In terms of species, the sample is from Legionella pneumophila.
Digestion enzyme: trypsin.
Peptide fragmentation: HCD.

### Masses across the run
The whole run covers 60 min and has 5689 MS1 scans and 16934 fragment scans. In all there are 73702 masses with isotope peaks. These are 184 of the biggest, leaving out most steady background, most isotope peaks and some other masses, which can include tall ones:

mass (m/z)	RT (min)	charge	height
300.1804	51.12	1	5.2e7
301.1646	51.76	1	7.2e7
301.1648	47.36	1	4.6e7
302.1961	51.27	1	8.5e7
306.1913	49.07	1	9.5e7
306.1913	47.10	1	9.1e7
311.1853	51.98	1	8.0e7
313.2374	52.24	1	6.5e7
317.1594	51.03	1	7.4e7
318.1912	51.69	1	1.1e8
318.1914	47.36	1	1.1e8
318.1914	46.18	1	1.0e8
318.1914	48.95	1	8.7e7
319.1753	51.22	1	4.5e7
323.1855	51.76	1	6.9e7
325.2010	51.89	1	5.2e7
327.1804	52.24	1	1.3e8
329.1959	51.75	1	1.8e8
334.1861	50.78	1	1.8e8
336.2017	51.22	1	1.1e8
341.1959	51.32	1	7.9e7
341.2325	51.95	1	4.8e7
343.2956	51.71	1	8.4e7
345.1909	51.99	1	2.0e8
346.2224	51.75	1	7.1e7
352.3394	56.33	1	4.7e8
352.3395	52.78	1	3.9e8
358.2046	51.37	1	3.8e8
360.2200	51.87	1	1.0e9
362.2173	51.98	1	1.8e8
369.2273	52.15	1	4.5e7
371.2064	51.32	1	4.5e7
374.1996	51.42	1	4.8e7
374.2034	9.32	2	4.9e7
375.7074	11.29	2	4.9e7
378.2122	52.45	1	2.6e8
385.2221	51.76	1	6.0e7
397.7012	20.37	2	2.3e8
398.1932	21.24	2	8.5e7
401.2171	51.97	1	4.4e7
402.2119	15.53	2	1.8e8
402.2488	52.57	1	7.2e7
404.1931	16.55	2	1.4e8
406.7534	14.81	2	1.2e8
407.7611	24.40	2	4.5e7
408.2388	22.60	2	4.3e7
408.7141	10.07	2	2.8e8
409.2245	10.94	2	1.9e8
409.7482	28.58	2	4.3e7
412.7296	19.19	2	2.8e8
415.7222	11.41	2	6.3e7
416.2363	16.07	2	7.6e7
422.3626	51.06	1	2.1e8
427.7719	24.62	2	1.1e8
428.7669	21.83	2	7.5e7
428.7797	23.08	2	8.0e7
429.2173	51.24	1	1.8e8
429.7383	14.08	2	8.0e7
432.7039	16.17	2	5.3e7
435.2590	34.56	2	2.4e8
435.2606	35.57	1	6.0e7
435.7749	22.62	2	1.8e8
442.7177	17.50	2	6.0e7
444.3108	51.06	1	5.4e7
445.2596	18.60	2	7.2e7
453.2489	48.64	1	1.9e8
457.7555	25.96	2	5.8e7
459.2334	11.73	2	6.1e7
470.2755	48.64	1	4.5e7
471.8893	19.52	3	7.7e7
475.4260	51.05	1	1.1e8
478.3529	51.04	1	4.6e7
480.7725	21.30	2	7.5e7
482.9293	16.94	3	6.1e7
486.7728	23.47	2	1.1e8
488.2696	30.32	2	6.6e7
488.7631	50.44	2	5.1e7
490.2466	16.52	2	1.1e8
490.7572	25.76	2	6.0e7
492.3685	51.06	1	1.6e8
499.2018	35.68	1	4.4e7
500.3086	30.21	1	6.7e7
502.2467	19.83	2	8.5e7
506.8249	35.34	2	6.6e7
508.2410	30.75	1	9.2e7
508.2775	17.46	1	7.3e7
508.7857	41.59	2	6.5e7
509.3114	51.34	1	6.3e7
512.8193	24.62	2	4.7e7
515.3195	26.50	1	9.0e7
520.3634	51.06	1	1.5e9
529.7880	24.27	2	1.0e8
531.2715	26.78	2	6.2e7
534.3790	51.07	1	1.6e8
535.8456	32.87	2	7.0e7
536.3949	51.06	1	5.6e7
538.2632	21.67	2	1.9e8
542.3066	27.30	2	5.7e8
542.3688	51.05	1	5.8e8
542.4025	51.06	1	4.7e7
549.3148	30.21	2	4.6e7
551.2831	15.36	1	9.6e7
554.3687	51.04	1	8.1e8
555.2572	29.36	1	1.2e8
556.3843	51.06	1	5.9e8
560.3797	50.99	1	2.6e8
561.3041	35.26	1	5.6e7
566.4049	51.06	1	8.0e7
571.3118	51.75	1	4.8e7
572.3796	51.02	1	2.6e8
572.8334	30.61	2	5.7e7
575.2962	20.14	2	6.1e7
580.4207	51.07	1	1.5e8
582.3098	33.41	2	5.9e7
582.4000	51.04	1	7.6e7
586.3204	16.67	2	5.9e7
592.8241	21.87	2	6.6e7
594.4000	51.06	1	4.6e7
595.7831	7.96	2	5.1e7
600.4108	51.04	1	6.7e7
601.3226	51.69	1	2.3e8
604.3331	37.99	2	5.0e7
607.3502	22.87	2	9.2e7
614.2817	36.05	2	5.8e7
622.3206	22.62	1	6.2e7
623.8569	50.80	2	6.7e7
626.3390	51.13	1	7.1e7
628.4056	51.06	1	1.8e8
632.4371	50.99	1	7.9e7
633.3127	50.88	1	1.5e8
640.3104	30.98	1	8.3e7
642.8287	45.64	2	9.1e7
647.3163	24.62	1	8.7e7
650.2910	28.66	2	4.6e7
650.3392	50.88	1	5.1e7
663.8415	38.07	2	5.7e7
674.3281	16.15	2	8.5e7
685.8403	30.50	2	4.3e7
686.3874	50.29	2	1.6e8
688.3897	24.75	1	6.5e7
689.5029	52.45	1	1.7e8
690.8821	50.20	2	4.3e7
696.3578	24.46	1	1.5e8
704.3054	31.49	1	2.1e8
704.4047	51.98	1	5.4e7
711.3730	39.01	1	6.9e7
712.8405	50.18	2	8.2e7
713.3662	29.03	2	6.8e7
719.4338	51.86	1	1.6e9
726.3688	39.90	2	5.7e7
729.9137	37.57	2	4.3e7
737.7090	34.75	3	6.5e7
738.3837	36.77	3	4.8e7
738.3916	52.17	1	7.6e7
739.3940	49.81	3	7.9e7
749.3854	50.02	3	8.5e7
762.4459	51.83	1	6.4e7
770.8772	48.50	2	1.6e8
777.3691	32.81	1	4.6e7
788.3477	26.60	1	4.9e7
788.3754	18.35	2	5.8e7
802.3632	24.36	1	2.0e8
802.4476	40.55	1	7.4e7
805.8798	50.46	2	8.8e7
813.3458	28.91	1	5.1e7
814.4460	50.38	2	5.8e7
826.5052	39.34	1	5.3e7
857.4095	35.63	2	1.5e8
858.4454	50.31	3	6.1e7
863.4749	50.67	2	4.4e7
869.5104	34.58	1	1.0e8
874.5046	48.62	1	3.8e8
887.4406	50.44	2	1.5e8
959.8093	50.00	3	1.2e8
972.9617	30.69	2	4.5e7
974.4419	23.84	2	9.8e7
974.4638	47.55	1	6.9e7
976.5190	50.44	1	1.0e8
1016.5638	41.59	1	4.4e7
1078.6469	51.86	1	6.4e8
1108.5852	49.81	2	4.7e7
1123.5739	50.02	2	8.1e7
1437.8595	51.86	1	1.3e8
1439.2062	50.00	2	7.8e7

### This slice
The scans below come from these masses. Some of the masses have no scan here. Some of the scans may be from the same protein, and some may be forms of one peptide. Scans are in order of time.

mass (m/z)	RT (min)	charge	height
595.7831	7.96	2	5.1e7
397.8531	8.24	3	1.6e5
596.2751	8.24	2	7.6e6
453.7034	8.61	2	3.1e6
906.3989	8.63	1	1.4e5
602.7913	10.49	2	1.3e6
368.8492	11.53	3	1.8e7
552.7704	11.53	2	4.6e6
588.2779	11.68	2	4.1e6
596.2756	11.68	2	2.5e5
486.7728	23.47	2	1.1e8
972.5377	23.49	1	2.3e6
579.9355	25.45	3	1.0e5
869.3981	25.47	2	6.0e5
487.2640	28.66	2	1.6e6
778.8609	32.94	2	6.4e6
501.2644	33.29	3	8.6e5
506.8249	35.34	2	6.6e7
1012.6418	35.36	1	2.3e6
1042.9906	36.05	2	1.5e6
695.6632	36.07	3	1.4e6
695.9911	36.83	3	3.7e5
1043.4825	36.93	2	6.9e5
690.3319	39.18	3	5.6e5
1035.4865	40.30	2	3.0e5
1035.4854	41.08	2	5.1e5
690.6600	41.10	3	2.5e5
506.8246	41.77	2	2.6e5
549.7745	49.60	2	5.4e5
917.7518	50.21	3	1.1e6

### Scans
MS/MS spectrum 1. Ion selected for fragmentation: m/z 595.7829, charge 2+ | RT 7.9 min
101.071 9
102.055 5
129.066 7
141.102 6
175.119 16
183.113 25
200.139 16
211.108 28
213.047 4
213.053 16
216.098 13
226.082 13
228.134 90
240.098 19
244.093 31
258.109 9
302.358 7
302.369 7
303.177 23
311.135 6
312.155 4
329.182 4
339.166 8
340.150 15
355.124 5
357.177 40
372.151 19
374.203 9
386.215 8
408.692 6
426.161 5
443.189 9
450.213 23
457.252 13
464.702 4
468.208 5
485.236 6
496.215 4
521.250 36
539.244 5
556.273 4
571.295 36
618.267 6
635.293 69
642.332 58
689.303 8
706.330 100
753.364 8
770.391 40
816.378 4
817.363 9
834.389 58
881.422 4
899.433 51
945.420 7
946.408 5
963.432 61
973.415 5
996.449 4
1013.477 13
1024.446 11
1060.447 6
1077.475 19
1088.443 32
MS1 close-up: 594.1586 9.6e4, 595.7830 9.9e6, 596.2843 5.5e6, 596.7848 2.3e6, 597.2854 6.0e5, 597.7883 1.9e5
Peak annotations: 175.12 is y1 +R; 303.18 is y2 +Q; 450.21 is y3 +M[+15.9949]; 521.25 is y4 +A; 635.29 is y5 +N; 706.33 is y6 +A; 834.39 is y7 +Q; 963.43 is y8 +E; 1077.48 is y9 +N; 539.24 is y9^2; 228.13 is b2 +IN; 357.18 is b3 +E; 485.24 is b4 +Q; 556.27 is b5 +A; 386.22 is y3-CH4SO; 457.25 is y4-CH4SO; 571.30 is y5-CH4SO; 618.27 is y5-NH3; 642.33 is y6-CH4SO; 689.30 is y6-NH3; 770.39 is y7-CH4SO; 817.36 is y7-NH3; 899.43 is y8-CH4SO; 945.42 is y8-H2O; 946.41 is y8-NH3; 1013.48 is y9-CH4SO; 1060.45 is y9-NH3; 211.11 is b2-NH3; 339.17 is b3-H2O; 340.15 is b3-NH3; 468.21 is b4-NH3; 200.14 is a2; 329.18 is a3; 216.10 is internal-NE-CO; 226.08 is internal-NE-H2O; 240.10 is internal-EQ-H2O; 244.09 is internal-NE; 258.11 is internal-EQ; 372.15 is internal-NEQ; 443.19 is internal-NEQA; 101.07 is imm. Q; 102.06 is imm. E
Peptide: INEQANAM[+15.9949]QR
Assignment confidence: 0.99
Could also be: nothing close
Protein: DUF945 domain-containing protein (JBJ86_08235, A0AAN5T1A0)

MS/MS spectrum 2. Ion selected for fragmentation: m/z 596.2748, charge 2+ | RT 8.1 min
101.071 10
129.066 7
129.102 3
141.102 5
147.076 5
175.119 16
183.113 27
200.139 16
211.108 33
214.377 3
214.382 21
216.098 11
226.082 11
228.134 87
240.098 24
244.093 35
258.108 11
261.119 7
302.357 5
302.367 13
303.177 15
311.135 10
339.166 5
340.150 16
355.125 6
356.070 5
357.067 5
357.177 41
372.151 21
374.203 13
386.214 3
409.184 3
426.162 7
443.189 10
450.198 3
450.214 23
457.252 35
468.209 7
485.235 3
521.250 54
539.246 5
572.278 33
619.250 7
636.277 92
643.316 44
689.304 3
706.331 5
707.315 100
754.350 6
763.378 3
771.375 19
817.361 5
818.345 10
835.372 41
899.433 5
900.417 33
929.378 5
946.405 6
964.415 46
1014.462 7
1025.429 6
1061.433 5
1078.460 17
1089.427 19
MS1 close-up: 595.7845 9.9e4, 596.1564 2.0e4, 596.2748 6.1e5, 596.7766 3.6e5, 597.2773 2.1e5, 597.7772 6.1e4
Against scan 1, the neutral mass is about 0.98 Da heavier. Recurring here: that scan's b2, b3, b4, y1, y2, y3 and y4. Shifted by that mass: that scan's y5 to 636.28, y6 to 707.32, y7 to 835.37, y8 to 964.42, y9 to 1078.46.
Peak annotations: 175.12 is y1 +R; 303.18 is y2 +Q; 450.21 is y3 +M[+15.9949]; 521.25 is y4 +A; 636.28 is y5 +N[+0.9840]; 707.32 is y6 +A; 835.37 is y7 +Q; 964.42 is y8 +E; 1078.46 is y9 +N; 228.13 is b2 +IN; 357.18 is b3 +E; 485.24 is b4 +Q; 386.21 is y3-CH4SO; 457.25 is y4-CH4SO; 572.28 is y5-CH4SO; 619.25 is y5-NH3; 643.32 is y6-CH4SO; 771.38 is y7-CH4SO; 818.35 is y7-NH3; 900.42 is y8-CH4SO; 946.41 is y8-H2O; 1014.46 is y9-CH4SO; 1061.43 is y9-NH3; 211.11 is b2-NH3; 339.17 is b3-H2O; 340.15 is b3-NH3; 468.21 is b4-NH3; 539.25 is b5-NH3; 200.14 is a2; 216.10 is internal-NE-CO; 226.08 is internal-NE-H2O; 240.10 is internal-EQ-H2O; 244.09 is internal-NE; 258.11 is internal-EQ; 372.15 is internal-NEQ; 443.19 is internal-NEQA; 101.07 is imm. Q
Peptide: INEQAN[+0.9840]AM[+15.9949]QR
Assignment confidence: 0.99
Could also be: nothing close
Protein: DUF945 domain-containing protein (JBJ86_08235, A0AAN5T1A0)

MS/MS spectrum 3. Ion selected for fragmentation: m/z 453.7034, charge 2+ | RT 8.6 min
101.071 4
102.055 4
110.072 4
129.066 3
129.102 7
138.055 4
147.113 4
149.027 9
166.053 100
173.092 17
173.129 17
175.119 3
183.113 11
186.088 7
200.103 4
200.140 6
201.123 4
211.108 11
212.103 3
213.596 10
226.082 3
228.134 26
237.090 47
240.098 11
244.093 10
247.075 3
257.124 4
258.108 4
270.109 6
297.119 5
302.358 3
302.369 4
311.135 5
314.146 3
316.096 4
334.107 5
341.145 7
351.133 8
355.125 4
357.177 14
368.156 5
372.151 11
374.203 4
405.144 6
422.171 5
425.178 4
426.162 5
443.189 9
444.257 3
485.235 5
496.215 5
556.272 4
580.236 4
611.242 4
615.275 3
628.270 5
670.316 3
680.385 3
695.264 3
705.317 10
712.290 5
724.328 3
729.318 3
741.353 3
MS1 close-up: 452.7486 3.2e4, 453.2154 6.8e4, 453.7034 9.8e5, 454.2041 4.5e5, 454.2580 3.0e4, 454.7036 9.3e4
Relative to scan 1, the neutral mass is about 284.16 Da lighter. The peaks in common include that scan's b2, b3, b4 and b5. Shifted by that mass: that scan's y3 to 166.05 (y1 here), y4 to 237.09 (y2 here), y5 to 351.13 (y3 here), y6 to 422.17 (y4 here).
Peak annotations: 166.05 is y1 +M[+15.9949]; 237.09 is y2 +A; 351.13 is y3 +N; 422.17 is y4 +A; 228.13 is b2 +IN; 357.18 is b3 +E; 485.24 is b4 +Q; 556.27 is b5 +A; 670.32 is b6 +N; 741.35 is b7 +A; 173.09 is y2-CH4SO; 334.11 is y3-NH3; 405.14 is y4-NH3; 615.28 is y6-CH4SO; 729.32 is y7-CH4SO; 211.11 is b2-NH3; 724.33 is b7-NH3; 200.14 is a2; 186.09 is internal-AN; 200.10 is internal-QA; 226.08 is internal-NE-H2O; 240.10 is internal-EQ-H2O; 244.09 is internal-NE; 257.12 is internal-ANA; 258.11 is internal-EQ; 314.15 is internal-QAN; 372.15 is internal-NEQ; 443.19 is internal-NEQA; 101.07 is imm. Q; 102.06 is imm. E
Peptide: INEQANAM[+15.9949]
Assignment confidence: 0.99
Could also be: nothing close
Protein: DUF945 domain-containing protein (JBJ86_08235, A0AAN5T1A0)

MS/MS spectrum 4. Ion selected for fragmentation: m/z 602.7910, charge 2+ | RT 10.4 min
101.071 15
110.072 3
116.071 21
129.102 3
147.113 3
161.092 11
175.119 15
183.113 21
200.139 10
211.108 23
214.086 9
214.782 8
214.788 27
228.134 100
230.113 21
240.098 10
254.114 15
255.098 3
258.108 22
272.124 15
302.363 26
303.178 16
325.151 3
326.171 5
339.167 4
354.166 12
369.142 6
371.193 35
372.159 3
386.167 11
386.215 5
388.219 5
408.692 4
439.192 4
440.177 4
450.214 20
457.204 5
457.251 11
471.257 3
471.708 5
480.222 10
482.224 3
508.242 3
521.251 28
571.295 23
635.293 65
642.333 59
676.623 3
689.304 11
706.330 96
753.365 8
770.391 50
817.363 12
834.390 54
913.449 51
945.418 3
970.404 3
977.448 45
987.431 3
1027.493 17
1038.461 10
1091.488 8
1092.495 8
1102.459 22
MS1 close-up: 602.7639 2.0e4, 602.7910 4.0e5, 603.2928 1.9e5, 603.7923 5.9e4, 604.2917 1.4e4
Relative to scan 1, this peptide measures about 14.02 Da heavier. Shared peaks include scan 1's b2, y1, y2, y3, y4, y5, y6 and y7. Moved by the same mass: that scan's b3 to 371.19, y8 to 977.45, y9 to 1091.49.
Peak annotations: 175.12 is y1 +R; 303.18 is y2 +Q; 450.21 is y3 +M[+15.9949]; 521.25 is y4 +A; 635.29 is y5 +N; 706.33 is y6 +A; 834.39 is y7 +Q; 977.45 is y8 +E[+14.0157]; 1091.49 is y9 +N; 228.13 is b2 +IN; 371.19 is b3 +E[+14.0157]; 386.22 is y3-CH4SO; 457.25 is y4-CH4SO; 571.30 is y5-CH4SO; 642.33 is y6-CH4SO; 689.30 is y6-NH3; 770.39 is y7-CH4SO; 817.36 is y7-NH3; 913.45 is y8-CH4SO; 480.22 is y8-H2O^2; 1027.49 is y9-CH4SO; 211.11 is b2-NH3; 354.17 is b3-NH3; 482.22 is b4-NH3; 200.14 is a2; 230.11 is internal-NE[+14.0157]-CO; 240.10 is internal-NE[+14.0157]-H2O; 254.11 is internal-E[+14.0157]Q-H2O; 258.11 is internal-NE[+14.0157]; 272.12 is internal-E[+14.0157]Q; 386.17 is internal-NE[+14.0157]Q; 457.20 is internal-NE[+14.0157]QA; 101.07 is imm. Q; 1092.50 is y9+i
Peptide: INE[+14.0157]QANAM[+15.9949]QR
Assignment confidence: 0.90
Could also be: nothing close
Protein: DUF945 domain-containing protein (JBJ86_08235, A0AAN5T1A0)

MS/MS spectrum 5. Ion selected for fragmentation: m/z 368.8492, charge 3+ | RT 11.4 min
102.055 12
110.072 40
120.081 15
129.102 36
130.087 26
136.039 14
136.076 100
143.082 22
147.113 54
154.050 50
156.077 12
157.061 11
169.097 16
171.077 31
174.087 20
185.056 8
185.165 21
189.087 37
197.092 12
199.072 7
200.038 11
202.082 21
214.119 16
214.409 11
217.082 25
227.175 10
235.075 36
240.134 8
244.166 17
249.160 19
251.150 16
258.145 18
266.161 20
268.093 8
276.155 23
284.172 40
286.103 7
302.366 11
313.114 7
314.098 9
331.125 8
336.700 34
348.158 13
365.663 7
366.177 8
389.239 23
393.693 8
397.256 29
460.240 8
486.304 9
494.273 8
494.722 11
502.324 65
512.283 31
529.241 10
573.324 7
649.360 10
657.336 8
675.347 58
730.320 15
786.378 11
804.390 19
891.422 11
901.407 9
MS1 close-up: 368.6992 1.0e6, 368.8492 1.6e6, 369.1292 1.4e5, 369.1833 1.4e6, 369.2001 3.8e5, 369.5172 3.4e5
Peak annotations: 147.11 is y1 +K; 284.17 is y2 +H; 397.26 is y3 +L; 512.28 is y4 +D; 675.35 is y5 +Y; 804.39 is y6 +E; 891.42 is y7 +S; 214.12 is b2 +VN; 129.10 is y1-H2O; 130.09 is y1-NH3; 266.16 is y2-H2O; 494.27 is y4-H2O; 657.34 is y5-H2O; 786.38 is y6-H2O; 393.69 is y6-H2O^2; 494.72 is y8-NH3^2; 197.09 is b2-NH3; 313.11 is internal-NSE-H2O; 331.13 is internal-NSE; 366.18 is internal-DLH; 529.24 is internal-YDLH; 102.06 is imm. E; 110.07 is imm. H; 136.08 is imm. Y
Peptide: VNSEYDLHK
Assignment confidence: 0.99
Could also be: nothing close
Protein: DUF945 domain-containing protein (JBJ86_08235, A0AAN5T1A0)

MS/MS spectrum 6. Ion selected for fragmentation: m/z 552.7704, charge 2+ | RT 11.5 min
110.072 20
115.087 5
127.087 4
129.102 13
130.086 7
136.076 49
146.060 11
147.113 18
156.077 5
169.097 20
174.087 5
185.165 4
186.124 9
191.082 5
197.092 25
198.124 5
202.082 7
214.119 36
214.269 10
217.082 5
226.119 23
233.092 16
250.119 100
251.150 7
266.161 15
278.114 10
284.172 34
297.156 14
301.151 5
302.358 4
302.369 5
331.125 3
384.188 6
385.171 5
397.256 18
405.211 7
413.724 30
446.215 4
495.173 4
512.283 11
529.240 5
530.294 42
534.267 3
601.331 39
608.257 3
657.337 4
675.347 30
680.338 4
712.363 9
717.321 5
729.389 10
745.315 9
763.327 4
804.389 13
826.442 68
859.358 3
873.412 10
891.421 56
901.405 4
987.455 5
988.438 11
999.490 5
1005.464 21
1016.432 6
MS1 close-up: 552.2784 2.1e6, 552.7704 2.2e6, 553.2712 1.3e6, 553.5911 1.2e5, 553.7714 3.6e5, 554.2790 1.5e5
The same neutral mass as scan 5, at another charge and at about the same time. Recurring here: scan 5's b2, y1, y2, y3, y4, y5, y6 and y7.
Peak annotations: 147.11 is y1 +K; 284.17 is y2 +H; 397.26 is y3 +L; 512.28 is y4 +D; 675.35 is y5 +Y; 804.39 is y6 +E; 891.42 is y7 +S; 446.22 is y7^2; 1005.46 is y8 +N; 214.12 is b2 +VN; 301.15 is b3 +S; 129.10 is y1-H2O; 130.09 is y1-NH3; 266.16 is y2-H2O; 657.34 is y5-H2O; 873.41 is y7-H2O; 987.46 is y8-H2O; 988.44 is y8-NH3; 197.09 is b2-NH3; 186.12 is a2; 174.09 is internal-NS-CO; 202.08 is internal-NS; 217.08 is internal-SE; 251.15 is internal-LH; 331.13 is internal-NSE; 495.17 is internal-SEYD; 529.24 is internal-YDLH; 110.07 is imm. H; 136.08 is imm. Y
Peptide: VNSEYDLHK
Assignment confidence: 0.99
Could also be: nothing close
Protein: DUF945 domain-containing protein (JBJ86_08235, A0AAN5T1A0)

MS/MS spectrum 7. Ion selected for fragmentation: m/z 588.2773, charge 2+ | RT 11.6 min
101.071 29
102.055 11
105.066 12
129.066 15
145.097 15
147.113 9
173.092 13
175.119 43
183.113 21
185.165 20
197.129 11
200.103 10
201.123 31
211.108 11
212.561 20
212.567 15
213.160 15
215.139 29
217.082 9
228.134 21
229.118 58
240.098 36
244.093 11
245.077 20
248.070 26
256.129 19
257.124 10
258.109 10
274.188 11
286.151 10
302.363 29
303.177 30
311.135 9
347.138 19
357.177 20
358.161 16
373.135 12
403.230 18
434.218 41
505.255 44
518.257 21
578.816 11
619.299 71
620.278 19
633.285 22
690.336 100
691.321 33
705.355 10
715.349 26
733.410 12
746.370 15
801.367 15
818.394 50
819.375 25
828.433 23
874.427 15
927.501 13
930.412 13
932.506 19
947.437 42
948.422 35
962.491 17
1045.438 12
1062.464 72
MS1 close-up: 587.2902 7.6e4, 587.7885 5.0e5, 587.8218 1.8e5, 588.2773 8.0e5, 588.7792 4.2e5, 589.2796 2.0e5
Relative to scan 2, the neutral mass is about 16.00 Da lighter. The peaks in common include that scan's y1 and y2. Moved by the same mass: that scan's y3 to 434.22, y4 to 505.26, y9 to 1062.46.
Peak annotations: 175.12 is y1 +R; 303.18 is y2 +Q; 434.22 is y3 +M; 505.26 is y4 +A; 619.30 is y5 +N; 690.34 is y6 +A; 818.39 is y7 +Q; 947.44 is y8 +E; 1062.46 is y9 +N[+0.9840]; 229.12 is b2 +IN[+0.9840]; 358.16 is b3 +E; 286.15 is y2-NH3; 801.37 is y7-NH3; 930.41 is y8-NH3; 1045.44 is y9-NH3; 211.11 is b2-H2O; 201.12 is a2; 200.10 is internal-QA; 217.08 is internal-N[+0.9840]E-CO; 240.10 is internal-EQ-H2O; 245.08 is internal-N[+0.9840]E; 257.12 is internal-ANA; 258.11 is internal-EQ; 373.14 is internal-N[+0.9840]EQ; 101.07 is imm. Q; 102.06 is imm. E
Peptide: IN[+0.9840]EQANAMQR
Assignment confidence: 0.50
Could also be: INEQ[+0.9840]ANAMQR (confidence 0.40)
Protein: DUF945 domain-containing protein (JBJ86_08235, A0AAN5T1A0)

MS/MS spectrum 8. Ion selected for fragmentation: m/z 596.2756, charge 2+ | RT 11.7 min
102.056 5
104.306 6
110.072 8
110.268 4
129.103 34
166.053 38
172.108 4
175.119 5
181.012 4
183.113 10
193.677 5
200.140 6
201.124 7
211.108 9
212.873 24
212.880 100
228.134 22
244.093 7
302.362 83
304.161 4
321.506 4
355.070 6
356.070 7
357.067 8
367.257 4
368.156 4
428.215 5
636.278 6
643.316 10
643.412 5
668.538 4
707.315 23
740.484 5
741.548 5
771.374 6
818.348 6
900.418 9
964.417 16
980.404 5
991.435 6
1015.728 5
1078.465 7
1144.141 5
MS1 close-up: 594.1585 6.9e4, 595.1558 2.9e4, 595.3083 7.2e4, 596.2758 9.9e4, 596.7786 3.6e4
Same precursor as scan 2, but 4 min later. A modification may sit on another residue here, which would move the fragments between the two sites. Shared peaks include that scan's b2, y1, y5, y6, y8 and y9.
Peak annotations: 175.12 is y1 +R; 304.16 is y2 +Q[+0.9840]; 636.28 is y5 +NAM[+15.9949]; 707.32 is y6 +A; 964.42 is y8 +EQ; 1078.47 is y9 +N; 228.13 is b2 +IN; 643.32 is y6-CH4SO; 771.37 is y7-CH4SO; 818.35 is y7-NH3; 900.42 is y8-CH4SO; 211.11 is b2-NH3; 200.14 is a2; 102.06 is imm. E
Peptide: INEQANAM[+15.9949]Q[+0.9840]R
Assignment confidence: 0.90
Could also be: INEQAN[+0.9840]AM[+15.9949]QR (confidence 0.05)
Protein: DUF945 domain-containing protein (JBJ86_08235, A0AAN5T1A0)

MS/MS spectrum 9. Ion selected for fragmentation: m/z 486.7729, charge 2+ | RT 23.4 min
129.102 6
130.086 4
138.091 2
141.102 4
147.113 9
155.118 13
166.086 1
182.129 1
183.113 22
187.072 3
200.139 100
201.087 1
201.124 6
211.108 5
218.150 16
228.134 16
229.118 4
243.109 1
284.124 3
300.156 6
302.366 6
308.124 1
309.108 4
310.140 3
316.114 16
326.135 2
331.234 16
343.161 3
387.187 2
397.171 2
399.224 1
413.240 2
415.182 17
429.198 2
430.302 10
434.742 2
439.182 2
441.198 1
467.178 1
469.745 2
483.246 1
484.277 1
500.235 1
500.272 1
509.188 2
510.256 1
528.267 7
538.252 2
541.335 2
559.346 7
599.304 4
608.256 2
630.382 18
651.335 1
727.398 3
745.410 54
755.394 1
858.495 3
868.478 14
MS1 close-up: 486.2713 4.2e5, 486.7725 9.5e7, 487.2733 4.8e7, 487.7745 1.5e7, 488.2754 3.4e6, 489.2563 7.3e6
Peak annotations: 147.11 is y1 +K; 218.15 is y2 +A; 331.23 is y3 +L; 430.30 is y4 +V; 559.35 is y5 +E; 630.38 is y6 +A; 745.41 is y7 +D; 858.50 is y8 +L; 228.13 is b2 +NL; 343.16 is b3 +D; 755.39 is b7; 129.10 is y1-H2O; 130.09 is y1-NH3; 201.12 is y2-NH3; 541.34 is y5-H2O; 727.40 is y7-H2O; 211.11 is b2-NH3; 326.14 is b3-NH3; 397.17 is b4-NH3; 200.14 is a2; 187.07 is internal-DA; 201.09 is internal-AE; 229.12 is internal-LD; 300.16 is internal-LDA; 316.11 is internal-DAE; 413.24 is internal-AEVL; 415.18 is internal-DAEV; 429.20 is internal-LDAE
Peptide: NLDAEVLAK
Assignment confidence: 0.99
Could also be: nothing close
Protein: DUF945 domain-containing protein (JBJ86_08235, A0AAN5T1A0)

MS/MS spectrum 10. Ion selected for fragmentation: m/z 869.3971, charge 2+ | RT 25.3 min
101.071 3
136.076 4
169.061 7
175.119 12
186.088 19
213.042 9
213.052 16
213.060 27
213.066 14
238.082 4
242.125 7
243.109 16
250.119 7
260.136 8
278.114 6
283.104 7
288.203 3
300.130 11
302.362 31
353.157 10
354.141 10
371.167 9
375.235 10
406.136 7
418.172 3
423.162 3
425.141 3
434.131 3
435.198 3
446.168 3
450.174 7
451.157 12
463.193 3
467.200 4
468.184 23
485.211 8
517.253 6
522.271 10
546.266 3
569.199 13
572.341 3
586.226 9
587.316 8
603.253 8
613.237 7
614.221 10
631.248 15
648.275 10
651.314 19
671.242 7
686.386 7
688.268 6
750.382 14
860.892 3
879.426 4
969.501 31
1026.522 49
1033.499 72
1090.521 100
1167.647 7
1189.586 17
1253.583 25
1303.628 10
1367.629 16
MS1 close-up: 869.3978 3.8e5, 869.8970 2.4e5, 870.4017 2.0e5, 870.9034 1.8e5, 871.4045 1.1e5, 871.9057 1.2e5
Peak annotations: 175.12 is y1 +R; 288.20 is y2 +L; 375.24 is y3 +S; 522.27 is y4 +M[+15.9949]; 651.31 is y5 +E; 750.38 is y6 +V; 879.43 is y7 +E; 1033.50 is y9 +PG; 517.25 is y9^2; 1090.52 is y10 +G; 1253.58 is y11 +Y; 1367.63 is y12 +N; 186.09 is b2 +AN; 243.11 is b3 +G; 371.17 is b4 +Q; 485.21 is b5 +N; 648.28 is b6 +Y; 587.32 is y5-CH4SO; 686.39 is y6-CH4SO; 969.50 is y9-CH4SO; 1026.52 is y10-CH4SO; 1189.59 is y11-CH4SO; 1303.63 is y12-CH4SO; 169.06 is b2-NH3; 353.16 is b4-H2O; 354.14 is b4-NH3; 467.20 is b5-H2O; 468.18 is b5-NH3; 631.25 is b6-NH3; 688.27 is b7-NH3; 860.89 is precursor-NH3^2; 250.12 is internal-NY-CO; 278.11 is internal-NY; 300.13 is internal-NGQ; 463.19 is internal-GQNY; 101.07 is imm. Q; 136.08 is imm. Y
Peptide: ANGQNYGPGEVEM[+15.9949]SLR
Assignment confidence: 0.99
Could also be: nothing close
Protein: DUF945 domain-containing protein (JBJ86_08235, A0AAN5T1A0)

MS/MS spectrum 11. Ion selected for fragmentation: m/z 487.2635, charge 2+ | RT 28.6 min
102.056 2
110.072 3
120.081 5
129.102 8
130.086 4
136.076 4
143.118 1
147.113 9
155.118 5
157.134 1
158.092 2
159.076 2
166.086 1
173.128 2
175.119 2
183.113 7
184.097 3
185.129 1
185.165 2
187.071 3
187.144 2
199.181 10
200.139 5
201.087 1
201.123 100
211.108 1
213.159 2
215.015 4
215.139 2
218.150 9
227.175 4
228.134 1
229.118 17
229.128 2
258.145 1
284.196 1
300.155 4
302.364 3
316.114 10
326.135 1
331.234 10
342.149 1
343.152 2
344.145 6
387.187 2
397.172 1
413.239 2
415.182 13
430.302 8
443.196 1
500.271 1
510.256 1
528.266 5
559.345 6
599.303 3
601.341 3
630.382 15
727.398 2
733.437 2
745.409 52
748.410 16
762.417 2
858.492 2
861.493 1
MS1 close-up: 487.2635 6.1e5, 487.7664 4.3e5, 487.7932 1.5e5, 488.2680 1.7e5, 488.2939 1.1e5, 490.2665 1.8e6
Relative to scan 9, this peptide measures about 0.98 Da heavier. Recurring here: scan 9's y1, y2, y3, y4, y5, y6, y7 and y8. Moved by the same mass: that scan's b2 to 229.12, b3 to 344.15.
Peak annotations: 147.11 is y1 +K; 218.15 is y2 +A; 331.23 is y3 +L; 430.30 is y4 +V; 559.35 is y5 +E; 630.38 is y6 +A; 745.41 is y7 +D; 858.49 is y8 +L; 229.12 is b2 +N[+0.9840]L; 344.15 is b3 +D; 415.18 is b4 +A; 129.10 is y1-H2O; 130.09 is y1-NH3; 200.14 is y2-H2O; 727.40 is y7-H2O; 211.11 is b2-H2O; 326.14 is b3-H2O; 397.17 is b4-H2O; 201.12 is a2; 387.19 is a4; 157.13 is internal-LA-CO; 159.08 is internal-DA-CO; 185.13 is internal-LA; 185.17 is internal-VL-CO; 187.07 is internal-DA; 201.09 is internal-AE; 213.16 is internal-VL; 284.20 is internal-VLA; 300.16 is internal-LDA; 316.11 is internal-DAE; 413.24 is internal-AEVL; 102.06 is imm. E
Peptide: N[+0.9840]LDAEVLAK
Assignment confidence: 0.99
Could also be: nothing close
Protein: DUF945 domain-containing protein (JBJ86_08235, A0AAN5T1A0)

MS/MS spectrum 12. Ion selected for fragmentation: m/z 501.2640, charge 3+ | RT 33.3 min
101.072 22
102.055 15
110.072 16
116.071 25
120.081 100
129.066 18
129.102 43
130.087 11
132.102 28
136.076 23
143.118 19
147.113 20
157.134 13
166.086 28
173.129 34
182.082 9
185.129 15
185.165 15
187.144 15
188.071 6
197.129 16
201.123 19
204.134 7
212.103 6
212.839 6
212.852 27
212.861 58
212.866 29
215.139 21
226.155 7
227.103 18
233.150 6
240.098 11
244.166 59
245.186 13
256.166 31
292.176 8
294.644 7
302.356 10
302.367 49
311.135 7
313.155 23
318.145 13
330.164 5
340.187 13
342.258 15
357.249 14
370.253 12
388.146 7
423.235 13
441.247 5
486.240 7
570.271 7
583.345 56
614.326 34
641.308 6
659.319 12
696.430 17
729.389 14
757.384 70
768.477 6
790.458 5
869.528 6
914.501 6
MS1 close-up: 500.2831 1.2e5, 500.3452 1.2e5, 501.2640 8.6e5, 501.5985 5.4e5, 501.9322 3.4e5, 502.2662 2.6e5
Peak annotations: 147.11 is y1 +K; 244.17 is y2 +P; 357.25 is y3 +L; 583.35 is y5 +PE; 292.18 is y5^2; 696.43 is y6 +L; 914.50 is y8 +AM[+15.9949]; 441.25 is b4; 659.32 is b6 +M[+15.9949]A; 129.10 is y1-H2O; 130.09 is y1-NH3; 226.16 is y2-H2O; 614.33 is y11-H2O^2; 240.10 is b2-NH3; 311.14 is b3-NH3; 423.24 is b4-H2O; 570.27 is b5-H2O; 641.31 is b6-H2O; 101.07 is a1; 340.19 is internal-LPE; 102.06 is imm. E
Peptide: QQALM[+15.9949]AM[+15.9949]LPELPK
Assignment confidence: 0.99
Could also be: nothing close
Protein: DUF945 domain-containing protein (JBJ86_08235, A0AAN5T1A0)

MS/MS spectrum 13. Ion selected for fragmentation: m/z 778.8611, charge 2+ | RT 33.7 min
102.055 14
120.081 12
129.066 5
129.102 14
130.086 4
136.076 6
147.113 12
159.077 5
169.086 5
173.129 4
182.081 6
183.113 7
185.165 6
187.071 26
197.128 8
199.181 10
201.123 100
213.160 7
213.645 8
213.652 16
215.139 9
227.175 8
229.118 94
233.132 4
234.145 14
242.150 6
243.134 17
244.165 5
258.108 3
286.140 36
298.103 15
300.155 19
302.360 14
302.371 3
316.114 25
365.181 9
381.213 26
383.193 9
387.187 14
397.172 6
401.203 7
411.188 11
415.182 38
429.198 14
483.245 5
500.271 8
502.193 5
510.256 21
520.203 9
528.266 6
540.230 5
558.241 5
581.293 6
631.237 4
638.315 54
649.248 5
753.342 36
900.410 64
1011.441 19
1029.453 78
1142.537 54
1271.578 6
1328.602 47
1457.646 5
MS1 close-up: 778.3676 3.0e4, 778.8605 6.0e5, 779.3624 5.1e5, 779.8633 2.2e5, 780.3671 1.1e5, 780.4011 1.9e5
Peak annotations: 147.11 is y1 +K; 234.15 is y2 +S; 381.21 is y3 +F; 510.26 is y4 +E; 581.29 is y5 +A; 638.32 is y6 +G; 753.34 is y7 +D; 900.41 is y8 +F; 1029.45 is y9 +E; 1142.54 is y10 +I; 1271.58 is y11 +E; 1328.60 is y12 +G; 1457.65 is y13 +E; 229.12 is b2 +VE; 286.14 is b3 +G; 415.18 is b4 +E; 528.27 is b5 +I; 129.10 is y1-H2O; 130.09 is y1-NH3; 1011.44 is y9-H2O; 397.17 is b4-H2O; 201.12 is a2; 387.19 is a4; 500.27 is a5; 129.07 is internal-GA; 159.08 is internal-EG-CO; 187.07 is internal-EG; 215.14 is internal-EI-CO; 243.13 is internal-EI; 258.11 is internal-GAE; 298.10 is internal-EGE-H2O; 300.16 is internal-GEI; 316.11 is internal-EGE; 429.20 is internal-EGEI; 102.06 is imm. E; 120.08 is imm. F
Peptide: VEGEIEFDGAEFSK
Assignment confidence: 0.99
Could also be: nothing close
Protein: DUF945 domain-containing protein (JBJ86_08235, A0AAN5T1A0)

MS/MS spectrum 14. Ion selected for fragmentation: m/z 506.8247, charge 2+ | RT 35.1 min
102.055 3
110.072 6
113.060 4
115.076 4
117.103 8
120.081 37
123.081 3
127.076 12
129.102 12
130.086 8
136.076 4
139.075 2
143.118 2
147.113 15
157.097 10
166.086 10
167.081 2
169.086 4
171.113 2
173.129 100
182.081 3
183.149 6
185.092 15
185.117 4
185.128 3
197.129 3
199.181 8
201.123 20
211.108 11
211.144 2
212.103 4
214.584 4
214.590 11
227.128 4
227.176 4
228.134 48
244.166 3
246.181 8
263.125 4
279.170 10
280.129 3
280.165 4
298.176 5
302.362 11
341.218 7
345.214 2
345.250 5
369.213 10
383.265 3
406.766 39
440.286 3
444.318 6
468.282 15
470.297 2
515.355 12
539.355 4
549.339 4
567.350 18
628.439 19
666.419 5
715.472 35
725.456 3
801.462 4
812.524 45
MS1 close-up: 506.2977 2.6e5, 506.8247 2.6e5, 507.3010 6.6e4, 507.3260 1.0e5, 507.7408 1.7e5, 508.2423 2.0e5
Peak annotations: 147.11 is y1 +K; 246.18 is y2 +V; 345.25 is y3 +V; 444.32 is y4 +V; 515.36 is y5 +A; 628.44 is y6 +L; 715.47 is y7 +S; 812.52 is y8 +P; 406.77 is y8^2; 201.12 is b2 +SL; 298.18 is b3 +P; 129.10 is y1-H2O; 130.09 is y1-NH3; 280.17 is b3-H2O; 173.13 is a2; 143.12 is internal-AV-CO; 157.10 is internal-PS-CO; 167.08 is internal-PS-H2O; 171.11 is internal-AV; 183.15 is internal-LP-CO; 185.09 is internal-PS; 185.13 is internal-LA; 211.14 is internal-LP; 369.21 is internal-PSLA; 383.27 is internal-LAVV; 468.28 is internal-PSLAV; 567.35 is internal-PSLAVV
Peptide: SLPSLAVVVK
Assignment confidence: 0.99
Could also be: nothing close
Protein: DUF945 domain-containing protein (JBJ86_08235, A0AAN5T1A0)

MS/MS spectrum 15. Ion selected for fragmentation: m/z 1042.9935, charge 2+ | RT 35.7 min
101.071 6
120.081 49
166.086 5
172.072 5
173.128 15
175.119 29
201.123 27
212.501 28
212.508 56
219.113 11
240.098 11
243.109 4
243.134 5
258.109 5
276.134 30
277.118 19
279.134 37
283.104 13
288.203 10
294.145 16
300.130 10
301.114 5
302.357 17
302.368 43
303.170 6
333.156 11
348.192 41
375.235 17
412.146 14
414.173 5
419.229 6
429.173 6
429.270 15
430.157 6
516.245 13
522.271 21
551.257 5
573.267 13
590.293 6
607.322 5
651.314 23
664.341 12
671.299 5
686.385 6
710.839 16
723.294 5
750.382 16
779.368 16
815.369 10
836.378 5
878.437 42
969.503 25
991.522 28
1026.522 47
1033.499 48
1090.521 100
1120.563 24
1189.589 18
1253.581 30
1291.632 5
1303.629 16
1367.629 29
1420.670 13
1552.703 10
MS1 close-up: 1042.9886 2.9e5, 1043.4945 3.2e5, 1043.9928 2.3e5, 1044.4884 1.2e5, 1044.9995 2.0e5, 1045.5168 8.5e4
Against scan 10, this peptide measures about 347.19 Da heavier. Recurring here: scan 10's y3, y4, y5, y6, y9, y10, y11 and y12. Shifted by that mass: scan 10's b3 to 590.29 (b6 here).
Peak annotations: 175.12 is y1 +R; 288.20 is y2 +L; 375.24 is y3 +S; 522.27 is y4 +M[+15.9949]; 651.31 is y5 +E; 750.38 is y6 +V; 1033.50 is y9 +PGE; 1090.52 is y10 +G; 1253.58 is y11 +Y; 1367.63 is y12 +N; 1552.70 is y14 +GQ; 201.12 is b2 +SL; 348.19 is b3 +F; 419.23 is b4 +A; 590.29 is b6 +NG; 686.39 is y6-CH4SO; 969.50 is y9-CH4SO; 1026.52 is y10-CH4SO; 1189.59 is y11-CH4SO; 1303.63 is y12-CH4SO; 516.25 is b5-NH3; 573.27 is b6-NH3; 815.37 is b8-NH3; 173.13 is a2; 172.07 is internal-NG; 219.11 is internal-FA; 243.11 is internal-QN; 300.13 is internal-NGQ; 333.16 is internal-FAN; 414.17 is internal-NGQN; 101.07 is imm. Q; 120.08 is imm. F
Peptide: SLFANGQNYGPGEVEM[+15.9949]SLR
Assignment confidence: 0.99
Could also be: nothing close
Protein: DUF945 domain-containing protein (JBJ86_08235, A0AAN5T1A0)

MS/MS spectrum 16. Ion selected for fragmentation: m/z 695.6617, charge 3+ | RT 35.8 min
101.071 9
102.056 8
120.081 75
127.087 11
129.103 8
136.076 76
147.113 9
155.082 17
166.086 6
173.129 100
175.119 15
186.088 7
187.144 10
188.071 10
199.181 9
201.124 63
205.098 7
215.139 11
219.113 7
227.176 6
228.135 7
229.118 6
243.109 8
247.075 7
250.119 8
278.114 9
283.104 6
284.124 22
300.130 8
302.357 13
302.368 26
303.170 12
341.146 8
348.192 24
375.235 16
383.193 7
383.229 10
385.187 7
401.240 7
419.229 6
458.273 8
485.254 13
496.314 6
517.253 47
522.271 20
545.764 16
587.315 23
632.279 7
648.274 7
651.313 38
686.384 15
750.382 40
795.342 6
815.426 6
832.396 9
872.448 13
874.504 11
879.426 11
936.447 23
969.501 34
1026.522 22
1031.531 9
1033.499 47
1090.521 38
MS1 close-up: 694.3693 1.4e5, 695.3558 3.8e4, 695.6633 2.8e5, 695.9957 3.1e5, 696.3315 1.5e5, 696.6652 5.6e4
The same neutral mass as scan 15, in a different charge state and at about the same time. Recurring here: that scan's b4, y1, y3, y4, y5, y6, y9 and y10.
Peak annotations: 175.12 is y1 +R; 375.24 is y3 +SL; 522.27 is y4 +M[+15.9949]; 651.31 is y5 +E; 750.38 is y6 +V; 879.43 is y7 +E; 936.45 is y8 +G; 1033.50 is y9 +P; 517.25 is y9^2; 1090.52 is y10 +G; 545.76 is y10^2; 201.12 is b2 +SL; 348.19 is b3 +F; 419.23 is b4 +A; 832.40 is b8; 458.27 is y4-CH4SO; 587.32 is y5-CH4SO; 686.38 is y6-CH4SO; 815.43 is y7-CH4SO; 872.45 is y8-CH4SO; 969.50 is y9-CH4SO; 485.25 is y9-CH4SO^2; 1026.52 is y10-CH4SO; 173.13 is a2; 127.09 is internal-GP-CO; 155.08 is internal-GP; 186.09 is internal-AN; 219.11 is internal-FA; 229.12 is internal-EV; 243.11 is internal-QN; 250.12 is internal-NY-CO; 278.11 is internal-NY; 284.12 is internal-PGE; 300.13 is internal-NGQ; 341.15 is internal-GPGE; 383.19 is internal-PGEV; 101.07 is imm. Q; 102.06 is imm. E; 120.08 is imm. F; 136.08 is imm. Y
Peptide: SLFANGQNYGPGEVEM[+15.9949]SLR
Assignment confidence: 0.99
Could also be: nothing close
Protein: DUF945 domain-containing protein (JBJ86_08235, A0AAN5T1A0)

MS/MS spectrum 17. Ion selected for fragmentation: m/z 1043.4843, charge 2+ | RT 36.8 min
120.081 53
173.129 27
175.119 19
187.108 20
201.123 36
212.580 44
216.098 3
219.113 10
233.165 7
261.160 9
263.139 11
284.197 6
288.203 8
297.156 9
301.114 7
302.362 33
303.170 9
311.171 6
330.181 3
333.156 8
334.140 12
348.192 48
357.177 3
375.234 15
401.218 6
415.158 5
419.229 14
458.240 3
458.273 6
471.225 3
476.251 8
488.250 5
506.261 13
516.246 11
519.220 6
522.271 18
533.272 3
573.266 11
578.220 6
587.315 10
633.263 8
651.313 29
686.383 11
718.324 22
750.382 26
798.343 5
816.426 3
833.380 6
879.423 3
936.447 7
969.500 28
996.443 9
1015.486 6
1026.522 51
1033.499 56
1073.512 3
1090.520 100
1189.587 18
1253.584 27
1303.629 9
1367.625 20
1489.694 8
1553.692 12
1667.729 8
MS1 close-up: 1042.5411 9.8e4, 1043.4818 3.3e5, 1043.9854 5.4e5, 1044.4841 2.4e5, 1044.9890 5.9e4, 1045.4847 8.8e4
Compared with scan 15, this peptide measures about 0.98 Da heavier. The peaks in common include scan 15's y3, y4, y5, y6, y9, y10, y11 and y12. Moved by the same mass: that scan's y14 to 1553.69.
Peak annotations: 175.12 is y1 +R; 288.20 is y2 +L; 375.23 is y3 +S; 522.27 is y4 +M[+15.9949]; 651.31 is y5 +E; 750.38 is y6 +V; 879.42 is y7 +E; 936.45 is y8 +G; 1033.50 is y9 +P; 1090.52 is y10 +G; 1253.58 is y11 +Y; 1367.63 is y12 +N; 1553.69 is y14 +GQ[+0.9840]; 1667.73 is y15 +N; 201.12 is b2 +SL; 348.19 is b3 +F; 419.23 is b4 +A; 533.27 is b5 +N; 833.38 is b8 +GQ[+0.9840]N; 996.44 is b9 +Y; 458.27 is y4-CH4SO; 587.32 is y5-CH4SO; 686.38 is y6-CH4SO; 969.50 is y9-CH4SO; 1015.49 is y9-H2O; 1026.52 is y10-CH4SO; 1189.59 is y11-CH4SO; 1303.63 is y12-CH4SO; 1489.69 is y14-CH4SO; 330.18 is b3-H2O; 401.22 is b4-H2O; 516.25 is b5-NH3; 573.27 is b6-NH3; 173.13 is a2; 219.11 is internal-FA; 233.17 is internal-LF-CO; 261.16 is internal-LF; 301.11 is internal-NGQ[+0.9840]; 333.16 is internal-FAN; 415.16 is internal-NGQ[+0.9840]N; 120.08 is imm. F
Peptide: SLFANGQ[+0.9840]NYGPGEVEM[+15.9949]SLR
Assignment confidence: 0.95
Could also be: nothing close
Protein: DUF945 domain-containing protein (JBJ86_08235, A0AAN5T1A0)

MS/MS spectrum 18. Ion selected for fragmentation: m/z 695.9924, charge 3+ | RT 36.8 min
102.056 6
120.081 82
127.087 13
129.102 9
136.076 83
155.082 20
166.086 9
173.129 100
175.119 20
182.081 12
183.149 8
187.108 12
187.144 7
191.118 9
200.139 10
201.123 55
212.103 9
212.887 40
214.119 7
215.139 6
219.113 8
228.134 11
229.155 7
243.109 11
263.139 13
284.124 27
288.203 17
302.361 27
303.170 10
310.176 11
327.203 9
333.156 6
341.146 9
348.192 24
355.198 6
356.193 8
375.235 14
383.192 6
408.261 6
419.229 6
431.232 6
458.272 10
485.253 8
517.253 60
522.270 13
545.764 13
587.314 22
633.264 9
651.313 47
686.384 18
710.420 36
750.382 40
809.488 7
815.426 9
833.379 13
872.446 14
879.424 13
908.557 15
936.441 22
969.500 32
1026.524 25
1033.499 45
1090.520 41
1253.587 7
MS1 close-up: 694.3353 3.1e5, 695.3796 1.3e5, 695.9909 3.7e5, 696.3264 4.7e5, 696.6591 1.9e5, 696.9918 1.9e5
The same neutral mass as scan 17, at another charge and at about the same time. A modification may sit on another residue here, which would move the fragments between the two sites. The peaks in common include scan 17's y4, y5, y6, y7, y8, y9, y10 and y11.
Peak annotations: 175.12 is y1 +R; 288.20 is y2 +L; 375.24 is y3 +S; 522.27 is y4 +M[+15.9949]; 651.31 is y5 +E; 750.38 is y6 +V; 879.42 is y7 +E; 936.44 is y8 +G; 1033.50 is y9 +P; 517.25 is y9^2; 1090.52 is y10 +G; 545.76 is y10^2; 1253.59 is y11 +Y; 201.12 is b2 +SL; 348.19 is b3 +F; 419.23 is b4 +A; 833.38 is b8; 458.27 is y4-CH4SO; 587.31 is y5-CH4SO; 686.38 is y6-CH4SO; 815.43 is y7-CH4SO; 872.45 is y8-CH4SO; 969.50 is y9-CH4SO; 485.25 is y9-CH4SO^2; 1026.52 is y10-CH4SO; 173.13 is a2; 127.09 is internal-GP-CO; 155.08 is internal-GP; 191.12 is internal-FA-CO; 212.10 is internal-GPG; 219.11 is internal-FA; 243.11 is internal-QN; 284.12 is internal-PGE; 341.15 is internal-GPGE; 383.19 is internal-PGEV; 102.06 is imm. E; 120.08 is imm. F; 136.08 is imm. Y
Peptide: SLFAN[+0.9840]GQNYGPGEVEM[+15.9949]SLR
Assignment confidence: 0.65
Could also be: SLFANGQ[+0.9840]NYGPGEVEM[+15.9949]SLR (confidence 0.15); SLFANGQN[+0.9840]YGPGEVEM[+15.9949]SLR (confidence 0.15)
Protein: DUF945 domain-containing protein (JBJ86_08235, A0AAN5T1A0)

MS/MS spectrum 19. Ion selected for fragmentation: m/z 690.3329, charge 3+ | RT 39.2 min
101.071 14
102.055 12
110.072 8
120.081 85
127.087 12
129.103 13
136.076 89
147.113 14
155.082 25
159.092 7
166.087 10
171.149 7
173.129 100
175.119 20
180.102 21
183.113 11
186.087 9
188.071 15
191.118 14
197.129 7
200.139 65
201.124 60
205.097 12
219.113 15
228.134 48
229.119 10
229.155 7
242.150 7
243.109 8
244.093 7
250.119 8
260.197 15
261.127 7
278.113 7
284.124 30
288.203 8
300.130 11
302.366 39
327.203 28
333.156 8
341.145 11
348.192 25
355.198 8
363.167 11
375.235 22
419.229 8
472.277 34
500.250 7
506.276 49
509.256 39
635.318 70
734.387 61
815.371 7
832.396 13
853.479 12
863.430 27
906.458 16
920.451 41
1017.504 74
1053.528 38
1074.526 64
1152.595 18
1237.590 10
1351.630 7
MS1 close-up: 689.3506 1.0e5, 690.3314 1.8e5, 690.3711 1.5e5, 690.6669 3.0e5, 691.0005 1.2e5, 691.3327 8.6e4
Compared with scan 16, the neutral mass is about 15.99 Da lighter. Recurring here: scan 16's b2, b3, b4, b8, y1 and y3. Shifted by that mass: that scan's y4 to 506.28, y5 to 635.32, y6 to 734.39, y7 to 863.43, y8 to 920.45.
Peak annotations: 175.12 is y1 +R; 288.20 is y2 +L; 375.24 is y3 +S; 506.28 is y4 +M; 635.32 is y5 +E; 734.39 is y6 +V; 863.43 is y7 +E; 920.45 is y8 +G; 1017.50 is y9 +P; 509.26 is y9^2; 1074.53 is y10 +G; 1237.59 is y11 +Y; 1351.63 is y12 +N; 201.12 is b2 +SL; 348.19 is b3 +F; 419.23 is b4 +A; 832.40 is b8; 500.25 is y9-H2O^2; 183.11 is b2-H2O; 815.37 is b8-NH3; 173.13 is a2; 127.09 is internal-GP-CO; 155.08 is internal-GP; 186.09 is internal-AN; 191.12 is internal-FA-CO; 219.11 is internal-FA; 229.12 is internal-EV; 243.11 is internal-QN; 250.12 is internal-NY-CO; 278.11 is internal-NY; 284.12 is internal-PGE; 300.13 is internal-NGQ; 333.16 is internal-FAN; 341.15 is internal-GPGE; 101.07 is imm. Q; 102.06 is imm. E; 120.08 is imm. F; 136.08 is imm. Y
Peptide: SLFANGQNYGPGEVEMSLR
Assignment confidence: 0.99
Could also be: nothing close
Protein: DUF945 domain-containing protein (JBJ86_08235, A0AAN5T1A0)

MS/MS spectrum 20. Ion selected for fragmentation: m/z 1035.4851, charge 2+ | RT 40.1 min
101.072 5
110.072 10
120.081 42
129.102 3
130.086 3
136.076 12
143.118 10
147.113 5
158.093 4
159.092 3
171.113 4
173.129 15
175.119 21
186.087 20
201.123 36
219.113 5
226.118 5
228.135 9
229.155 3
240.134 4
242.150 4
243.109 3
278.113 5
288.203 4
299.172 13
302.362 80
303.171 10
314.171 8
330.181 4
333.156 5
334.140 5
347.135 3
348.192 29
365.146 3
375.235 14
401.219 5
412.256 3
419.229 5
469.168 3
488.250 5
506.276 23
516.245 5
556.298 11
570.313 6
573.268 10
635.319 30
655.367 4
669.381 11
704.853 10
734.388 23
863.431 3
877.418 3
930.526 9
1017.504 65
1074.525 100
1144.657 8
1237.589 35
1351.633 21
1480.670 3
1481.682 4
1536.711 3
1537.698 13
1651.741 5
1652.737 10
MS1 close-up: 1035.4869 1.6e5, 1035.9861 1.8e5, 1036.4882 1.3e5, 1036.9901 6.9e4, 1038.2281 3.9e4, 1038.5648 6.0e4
Relative to scan 19, the neutral mass is about 0.98 Da heavier. Recurring here: that scan's y4, y5, y6, y7, y9, y10, y11 and y12.
Peak annotations: 175.12 is y1 +R; 288.20 is y2 +L; 375.24 is y3 +S; 506.28 is y4 +M; 635.32 is y5 +E; 734.39 is y6 +V; 863.43 is y7 +E; 1017.50 is y9 +PG; 1074.53 is y10 +G; 1237.59 is y11 +Y; 1351.63 is y12 +N; 1480.67 is y13 +Q[+0.9840]; 1537.70 is y14 +G; 1651.74 is y15 +N; 201.12 is b2 +SL; 348.19 is b3 +F; 419.23 is b4 +A; 158.09 is y1-NH3; 330.18 is b3-H2O; 401.22 is b4-H2O; 516.25 is b5-NH3; 573.27 is b6-NH3; 173.13 is a2; 186.09 is internal-AN; 219.11 is internal-FA; 243.11 is internal-ANG; 278.11 is internal-NY; 333.16 is internal-FAN; 120.08 is imm. F; 136.08 is imm. Y; 1481.68 is y13+i
Peptide: SLFANGQ[+0.9840]NYGPGEVEMSLR
Assignment confidence: 0.90
Could also be: SLFAN[+0.9840]GQNYGPGEVEMSLR (confidence 0.10)
Protein: DUF945 domain-containing protein (JBJ86_08235, A0AAN5T1A0)

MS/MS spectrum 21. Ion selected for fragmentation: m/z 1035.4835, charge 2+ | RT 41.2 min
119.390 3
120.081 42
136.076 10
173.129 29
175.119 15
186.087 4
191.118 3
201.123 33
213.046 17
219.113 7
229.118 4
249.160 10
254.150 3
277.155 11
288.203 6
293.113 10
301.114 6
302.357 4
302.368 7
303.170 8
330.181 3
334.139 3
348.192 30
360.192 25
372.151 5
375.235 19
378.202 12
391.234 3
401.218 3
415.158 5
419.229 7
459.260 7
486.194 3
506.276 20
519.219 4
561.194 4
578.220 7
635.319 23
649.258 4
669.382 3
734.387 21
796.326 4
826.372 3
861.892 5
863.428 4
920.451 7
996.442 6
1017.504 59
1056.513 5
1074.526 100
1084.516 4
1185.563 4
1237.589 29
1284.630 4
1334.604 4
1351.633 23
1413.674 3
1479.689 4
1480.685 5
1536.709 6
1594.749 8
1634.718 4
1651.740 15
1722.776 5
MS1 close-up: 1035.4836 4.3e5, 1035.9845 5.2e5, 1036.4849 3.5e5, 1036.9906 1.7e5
Same precursor as scan 20. A modification may sit on another residue here, which would move the fragments between the two sites. The peaks in common include that scan's y5, y6, y7, y9, y10, y11, y12 and y15.
Peak annotations: 175.12 is y1 +R; 288.20 is y2 +L; 375.24 is y3 +S; 506.28 is y4 +M; 635.32 is y5 +E; 734.39 is y6 +V; 863.43 is y7 +E; 920.45 is y8 +G; 1017.50 is y9 +P; 1074.53 is y10 +G; 1237.59 is y11 +Y; 1351.63 is y12 +N; 1479.69 is y13 +Q; 1536.71 is y14 +G; 1651.74 is y15 +N[+0.9840]; 826.37 is y15^2; 1722.78 is y16 +A; 861.89 is y16^2; 201.12 is b2 +SL; 348.19 is b3 +F; 419.23 is b4 +A; 996.44 is b9; 1056.51 is y10-H2O; 1334.60 is y12-NH3; 1634.72 is y15-NH3; 330.18 is b3-H2O; 401.22 is b4-H2O; 173.13 is a2; 391.23 is a4; 186.09 is internal-GQ; 191.12 is internal-FA-CO; 219.11 is internal-FA; 229.12 is internal-EV; 301.11 is internal-N[+0.9840]GQ; 334.14 is internal-FAN[+0.9840]; 372.15 is internal-AN[+0.9840]GQ; 415.16 is internal-N[+0.9840]GQN; 120.08 is imm. F; 136.08 is imm. Y; 1480.69 is y13+i
Peptide: SLFAN[+0.9840]GQNYGPGEVEMSLR
Assignment confidence: 0.98
Could also be: nothing close
Protein: DUF945 domain-containing protein (JBJ86_08235, A0AAN5T1A0)

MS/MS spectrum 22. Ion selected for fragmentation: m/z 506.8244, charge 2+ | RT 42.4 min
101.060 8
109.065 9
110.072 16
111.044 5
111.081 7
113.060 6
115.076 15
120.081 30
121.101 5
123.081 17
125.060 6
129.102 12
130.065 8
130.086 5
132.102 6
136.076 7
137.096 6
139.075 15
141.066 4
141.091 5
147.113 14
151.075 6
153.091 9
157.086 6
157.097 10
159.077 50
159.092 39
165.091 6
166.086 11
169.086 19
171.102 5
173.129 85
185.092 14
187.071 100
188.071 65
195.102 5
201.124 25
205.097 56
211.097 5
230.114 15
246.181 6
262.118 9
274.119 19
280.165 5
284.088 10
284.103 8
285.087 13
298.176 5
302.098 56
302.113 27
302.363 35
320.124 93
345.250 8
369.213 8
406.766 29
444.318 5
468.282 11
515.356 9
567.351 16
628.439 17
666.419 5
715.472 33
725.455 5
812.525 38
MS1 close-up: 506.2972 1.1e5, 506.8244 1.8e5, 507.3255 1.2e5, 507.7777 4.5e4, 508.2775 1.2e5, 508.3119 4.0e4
Same precursor as scan 14, but 7 min later. Recurring here: scan 14's y2, y3, y4, y5, y6, y7, y8 and y8^2.
Peak annotations: 147.11 is y1 +K; 246.18 is y2 +V; 345.25 is y3 +V; 444.32 is y4 +V; 515.36 is y5 +A; 628.44 is y6 +L; 715.47 is y7 +S; 812.53 is y8 +P; 406.77 is y8^2; 201.12 is b2 +SL; 298.18 is b3 +P; 129.10 is y1-H2O; 130.09 is y1-NH3; 280.17 is b3-H2O; 173.13 is a2; 369.21 is internal-PSLA; 468.28 is internal-PSLAV; 567.35 is internal-PSLAVV
Peptide: SLPSLAVVVK
Assignment confidence: 0.99
Could also be: nothing close
Protein: DUF945 domain-containing protein (JBJ86_08235, A0AAN5T1A0)

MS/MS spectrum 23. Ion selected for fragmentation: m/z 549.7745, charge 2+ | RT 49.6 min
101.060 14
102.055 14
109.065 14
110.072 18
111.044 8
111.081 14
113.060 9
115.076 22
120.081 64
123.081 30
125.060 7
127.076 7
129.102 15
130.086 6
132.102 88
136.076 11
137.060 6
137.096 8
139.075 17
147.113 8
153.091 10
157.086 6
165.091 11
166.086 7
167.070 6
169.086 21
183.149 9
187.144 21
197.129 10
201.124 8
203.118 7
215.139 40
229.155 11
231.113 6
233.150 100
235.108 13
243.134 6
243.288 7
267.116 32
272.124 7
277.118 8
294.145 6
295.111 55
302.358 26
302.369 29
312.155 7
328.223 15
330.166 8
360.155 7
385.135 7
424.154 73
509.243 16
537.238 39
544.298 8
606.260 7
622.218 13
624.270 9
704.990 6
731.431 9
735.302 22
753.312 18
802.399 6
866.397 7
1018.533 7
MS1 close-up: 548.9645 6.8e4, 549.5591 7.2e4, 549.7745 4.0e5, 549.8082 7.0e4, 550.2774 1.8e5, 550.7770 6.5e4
Peak annotations: 132.10 is y1 +L; 233.15 is y2 +T; 295.11 is b2 +M[+15.9949]F; 424.15 is b3 +E; 537.24 is b4 +I; 624.27 is b5 +S; 753.31 is b6 +E; 866.40 is b7 +L; 215.14 is y2-H2O; 328.22 is y3-H2O; 544.30 is y5-H2O; 231.11 is b2-CH4SO; 360.16 is b3-CH4SO; 606.26 is b5-H2O; 735.30 is b6-H2O; 802.40 is b7-CH4SO; 267.12 is a2; 509.24 is a4; 201.12 is internal-IS; 243.13 is internal-EI; 277.12 is internal-FE; 312.16 is internal-EIS-H2O; 330.17 is internal-EIS; 102.06 is imm. E; 120.08 is imm. F
Peptide: M[+15.9949]FEISELTL
Assignment confidence: 0.99
Could also be: nothing close
Protein: DUF945 domain-containing protein (JBJ86_08235, A0AAN5T1A0)

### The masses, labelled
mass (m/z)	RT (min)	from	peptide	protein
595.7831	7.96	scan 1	INEQANAM[+15.9949]QR	DUF945 domain-containing protein (A0AAN5T1A0)
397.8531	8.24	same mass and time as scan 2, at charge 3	INEQAN[+0.9840]AM[+15.9949]QR	DUF945 domain-containing protein (A0AAN5T1A0)
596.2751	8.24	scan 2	INEQAN[+0.9840]AM[+15.9949]QR	DUF945 domain-containing protein (A0AAN5T1A0)
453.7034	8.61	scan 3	INEQANAM[+15.9949]	DUF945 domain-containing protein (A0AAN5T1A0)
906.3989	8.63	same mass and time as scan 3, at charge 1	INEQANAM[+15.9949]	DUF945 domain-containing protein (A0AAN5T1A0)
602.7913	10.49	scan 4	INE[+14.0157]QANAM[+15.9949]QR	DUF945 domain-containing protein (A0AAN5T1A0)
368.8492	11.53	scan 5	VNSEYDLHK	DUF945 domain-containing protein (A0AAN5T1A0)
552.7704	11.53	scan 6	VNSEYDLHK	DUF945 domain-containing protein (A0AAN5T1A0)
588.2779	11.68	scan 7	IN[+0.9840]EQANAMQR (site uncertain)	DUF945 domain-containing protein (A0AAN5T1A0)
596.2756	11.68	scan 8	INEQANAM[+15.9949]Q[+0.9840]R (site uncertain)	DUF945 domain-containing protein (A0AAN5T1A0)
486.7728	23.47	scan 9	NLDAEVLAK	DUF945 domain-containing protein (A0AAN5T1A0)
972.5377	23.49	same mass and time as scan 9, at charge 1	NLDAEVLAK	DUF945 domain-containing protein (A0AAN5T1A0)
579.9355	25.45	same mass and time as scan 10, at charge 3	ANGQNYGPGEVEM[+15.9949]SLR	DUF945 domain-containing protein (A0AAN5T1A0)
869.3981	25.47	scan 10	ANGQNYGPGEVEM[+15.9949]SLR	DUF945 domain-containing protein (A0AAN5T1A0)
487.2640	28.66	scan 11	N[+0.9840]LDAEVLAK	DUF945 domain-containing protein (A0AAN5T1A0)
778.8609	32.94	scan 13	VEGEIEFDGAEFSK	DUF945 domain-containing protein (A0AAN5T1A0)
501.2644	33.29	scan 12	QQALM[+15.9949]AM[+15.9949]LPELPK	DUF945 domain-containing protein (A0AAN5T1A0)
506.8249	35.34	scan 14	SLPSLAVVVK	DUF945 domain-containing protein (A0AAN5T1A0)
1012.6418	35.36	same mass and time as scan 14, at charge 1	SLPSLAVVVK	DUF945 domain-containing protein (A0AAN5T1A0)
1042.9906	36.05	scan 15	SLFANGQNYGPGEVEM[+15.9949]SLR	DUF945 domain-containing protein (A0AAN5T1A0)
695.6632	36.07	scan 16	SLFANGQNYGPGEVEM[+15.9949]SLR	DUF945 domain-containing protein (A0AAN5T1A0)
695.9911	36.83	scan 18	SLFAN[+0.9840]GQNYGPGEVEM[+15.9949]SLR (site uncertain)	DUF945 domain-containing protein (A0AAN5T1A0)
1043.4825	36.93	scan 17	SLFANGQ[+0.9840]NYGPGEVEM[+15.9949]SLR	DUF945 domain-containing protein (A0AAN5T1A0)
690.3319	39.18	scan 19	SLFANGQNYGPGEVEMSLR	DUF945 domain-containing protein (A0AAN5T1A0)
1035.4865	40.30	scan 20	SLFANGQ[+0.9840]NYGPGEVEMSLR (site uncertain)	DUF945 domain-containing protein (A0AAN5T1A0)
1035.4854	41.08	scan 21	SLFAN[+0.9840]GQNYGPGEVEMSLR	DUF945 domain-containing protein (A0AAN5T1A0)
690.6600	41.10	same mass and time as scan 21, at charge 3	SLFAN[+0.9840]GQNYGPGEVEMSLR	DUF945 domain-containing protein (A0AAN5T1A0)
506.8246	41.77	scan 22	SLPSLAVVVK	DUF945 domain-containing protein (A0AAN5T1A0)
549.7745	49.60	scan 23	M[+15.9949]FEISELTL	DUF945 domain-containing protein (A0AAN5T1A0)
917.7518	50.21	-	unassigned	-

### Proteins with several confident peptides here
- Scans 1, 2, 3, 4, 5, 6, 7, 8, 9, 10, 11, 12, 13, 14, 15, 16, 17, 18, 19, 20, 21, 22 and 23: 10 peptides of DUF945 domain-containing protein (JBJ86_08235, A0AAN5T1A0). These scans cover residues 200-213, 223-231, 244-253, 257-265, 286-323 and 330-342 of its 494 residues.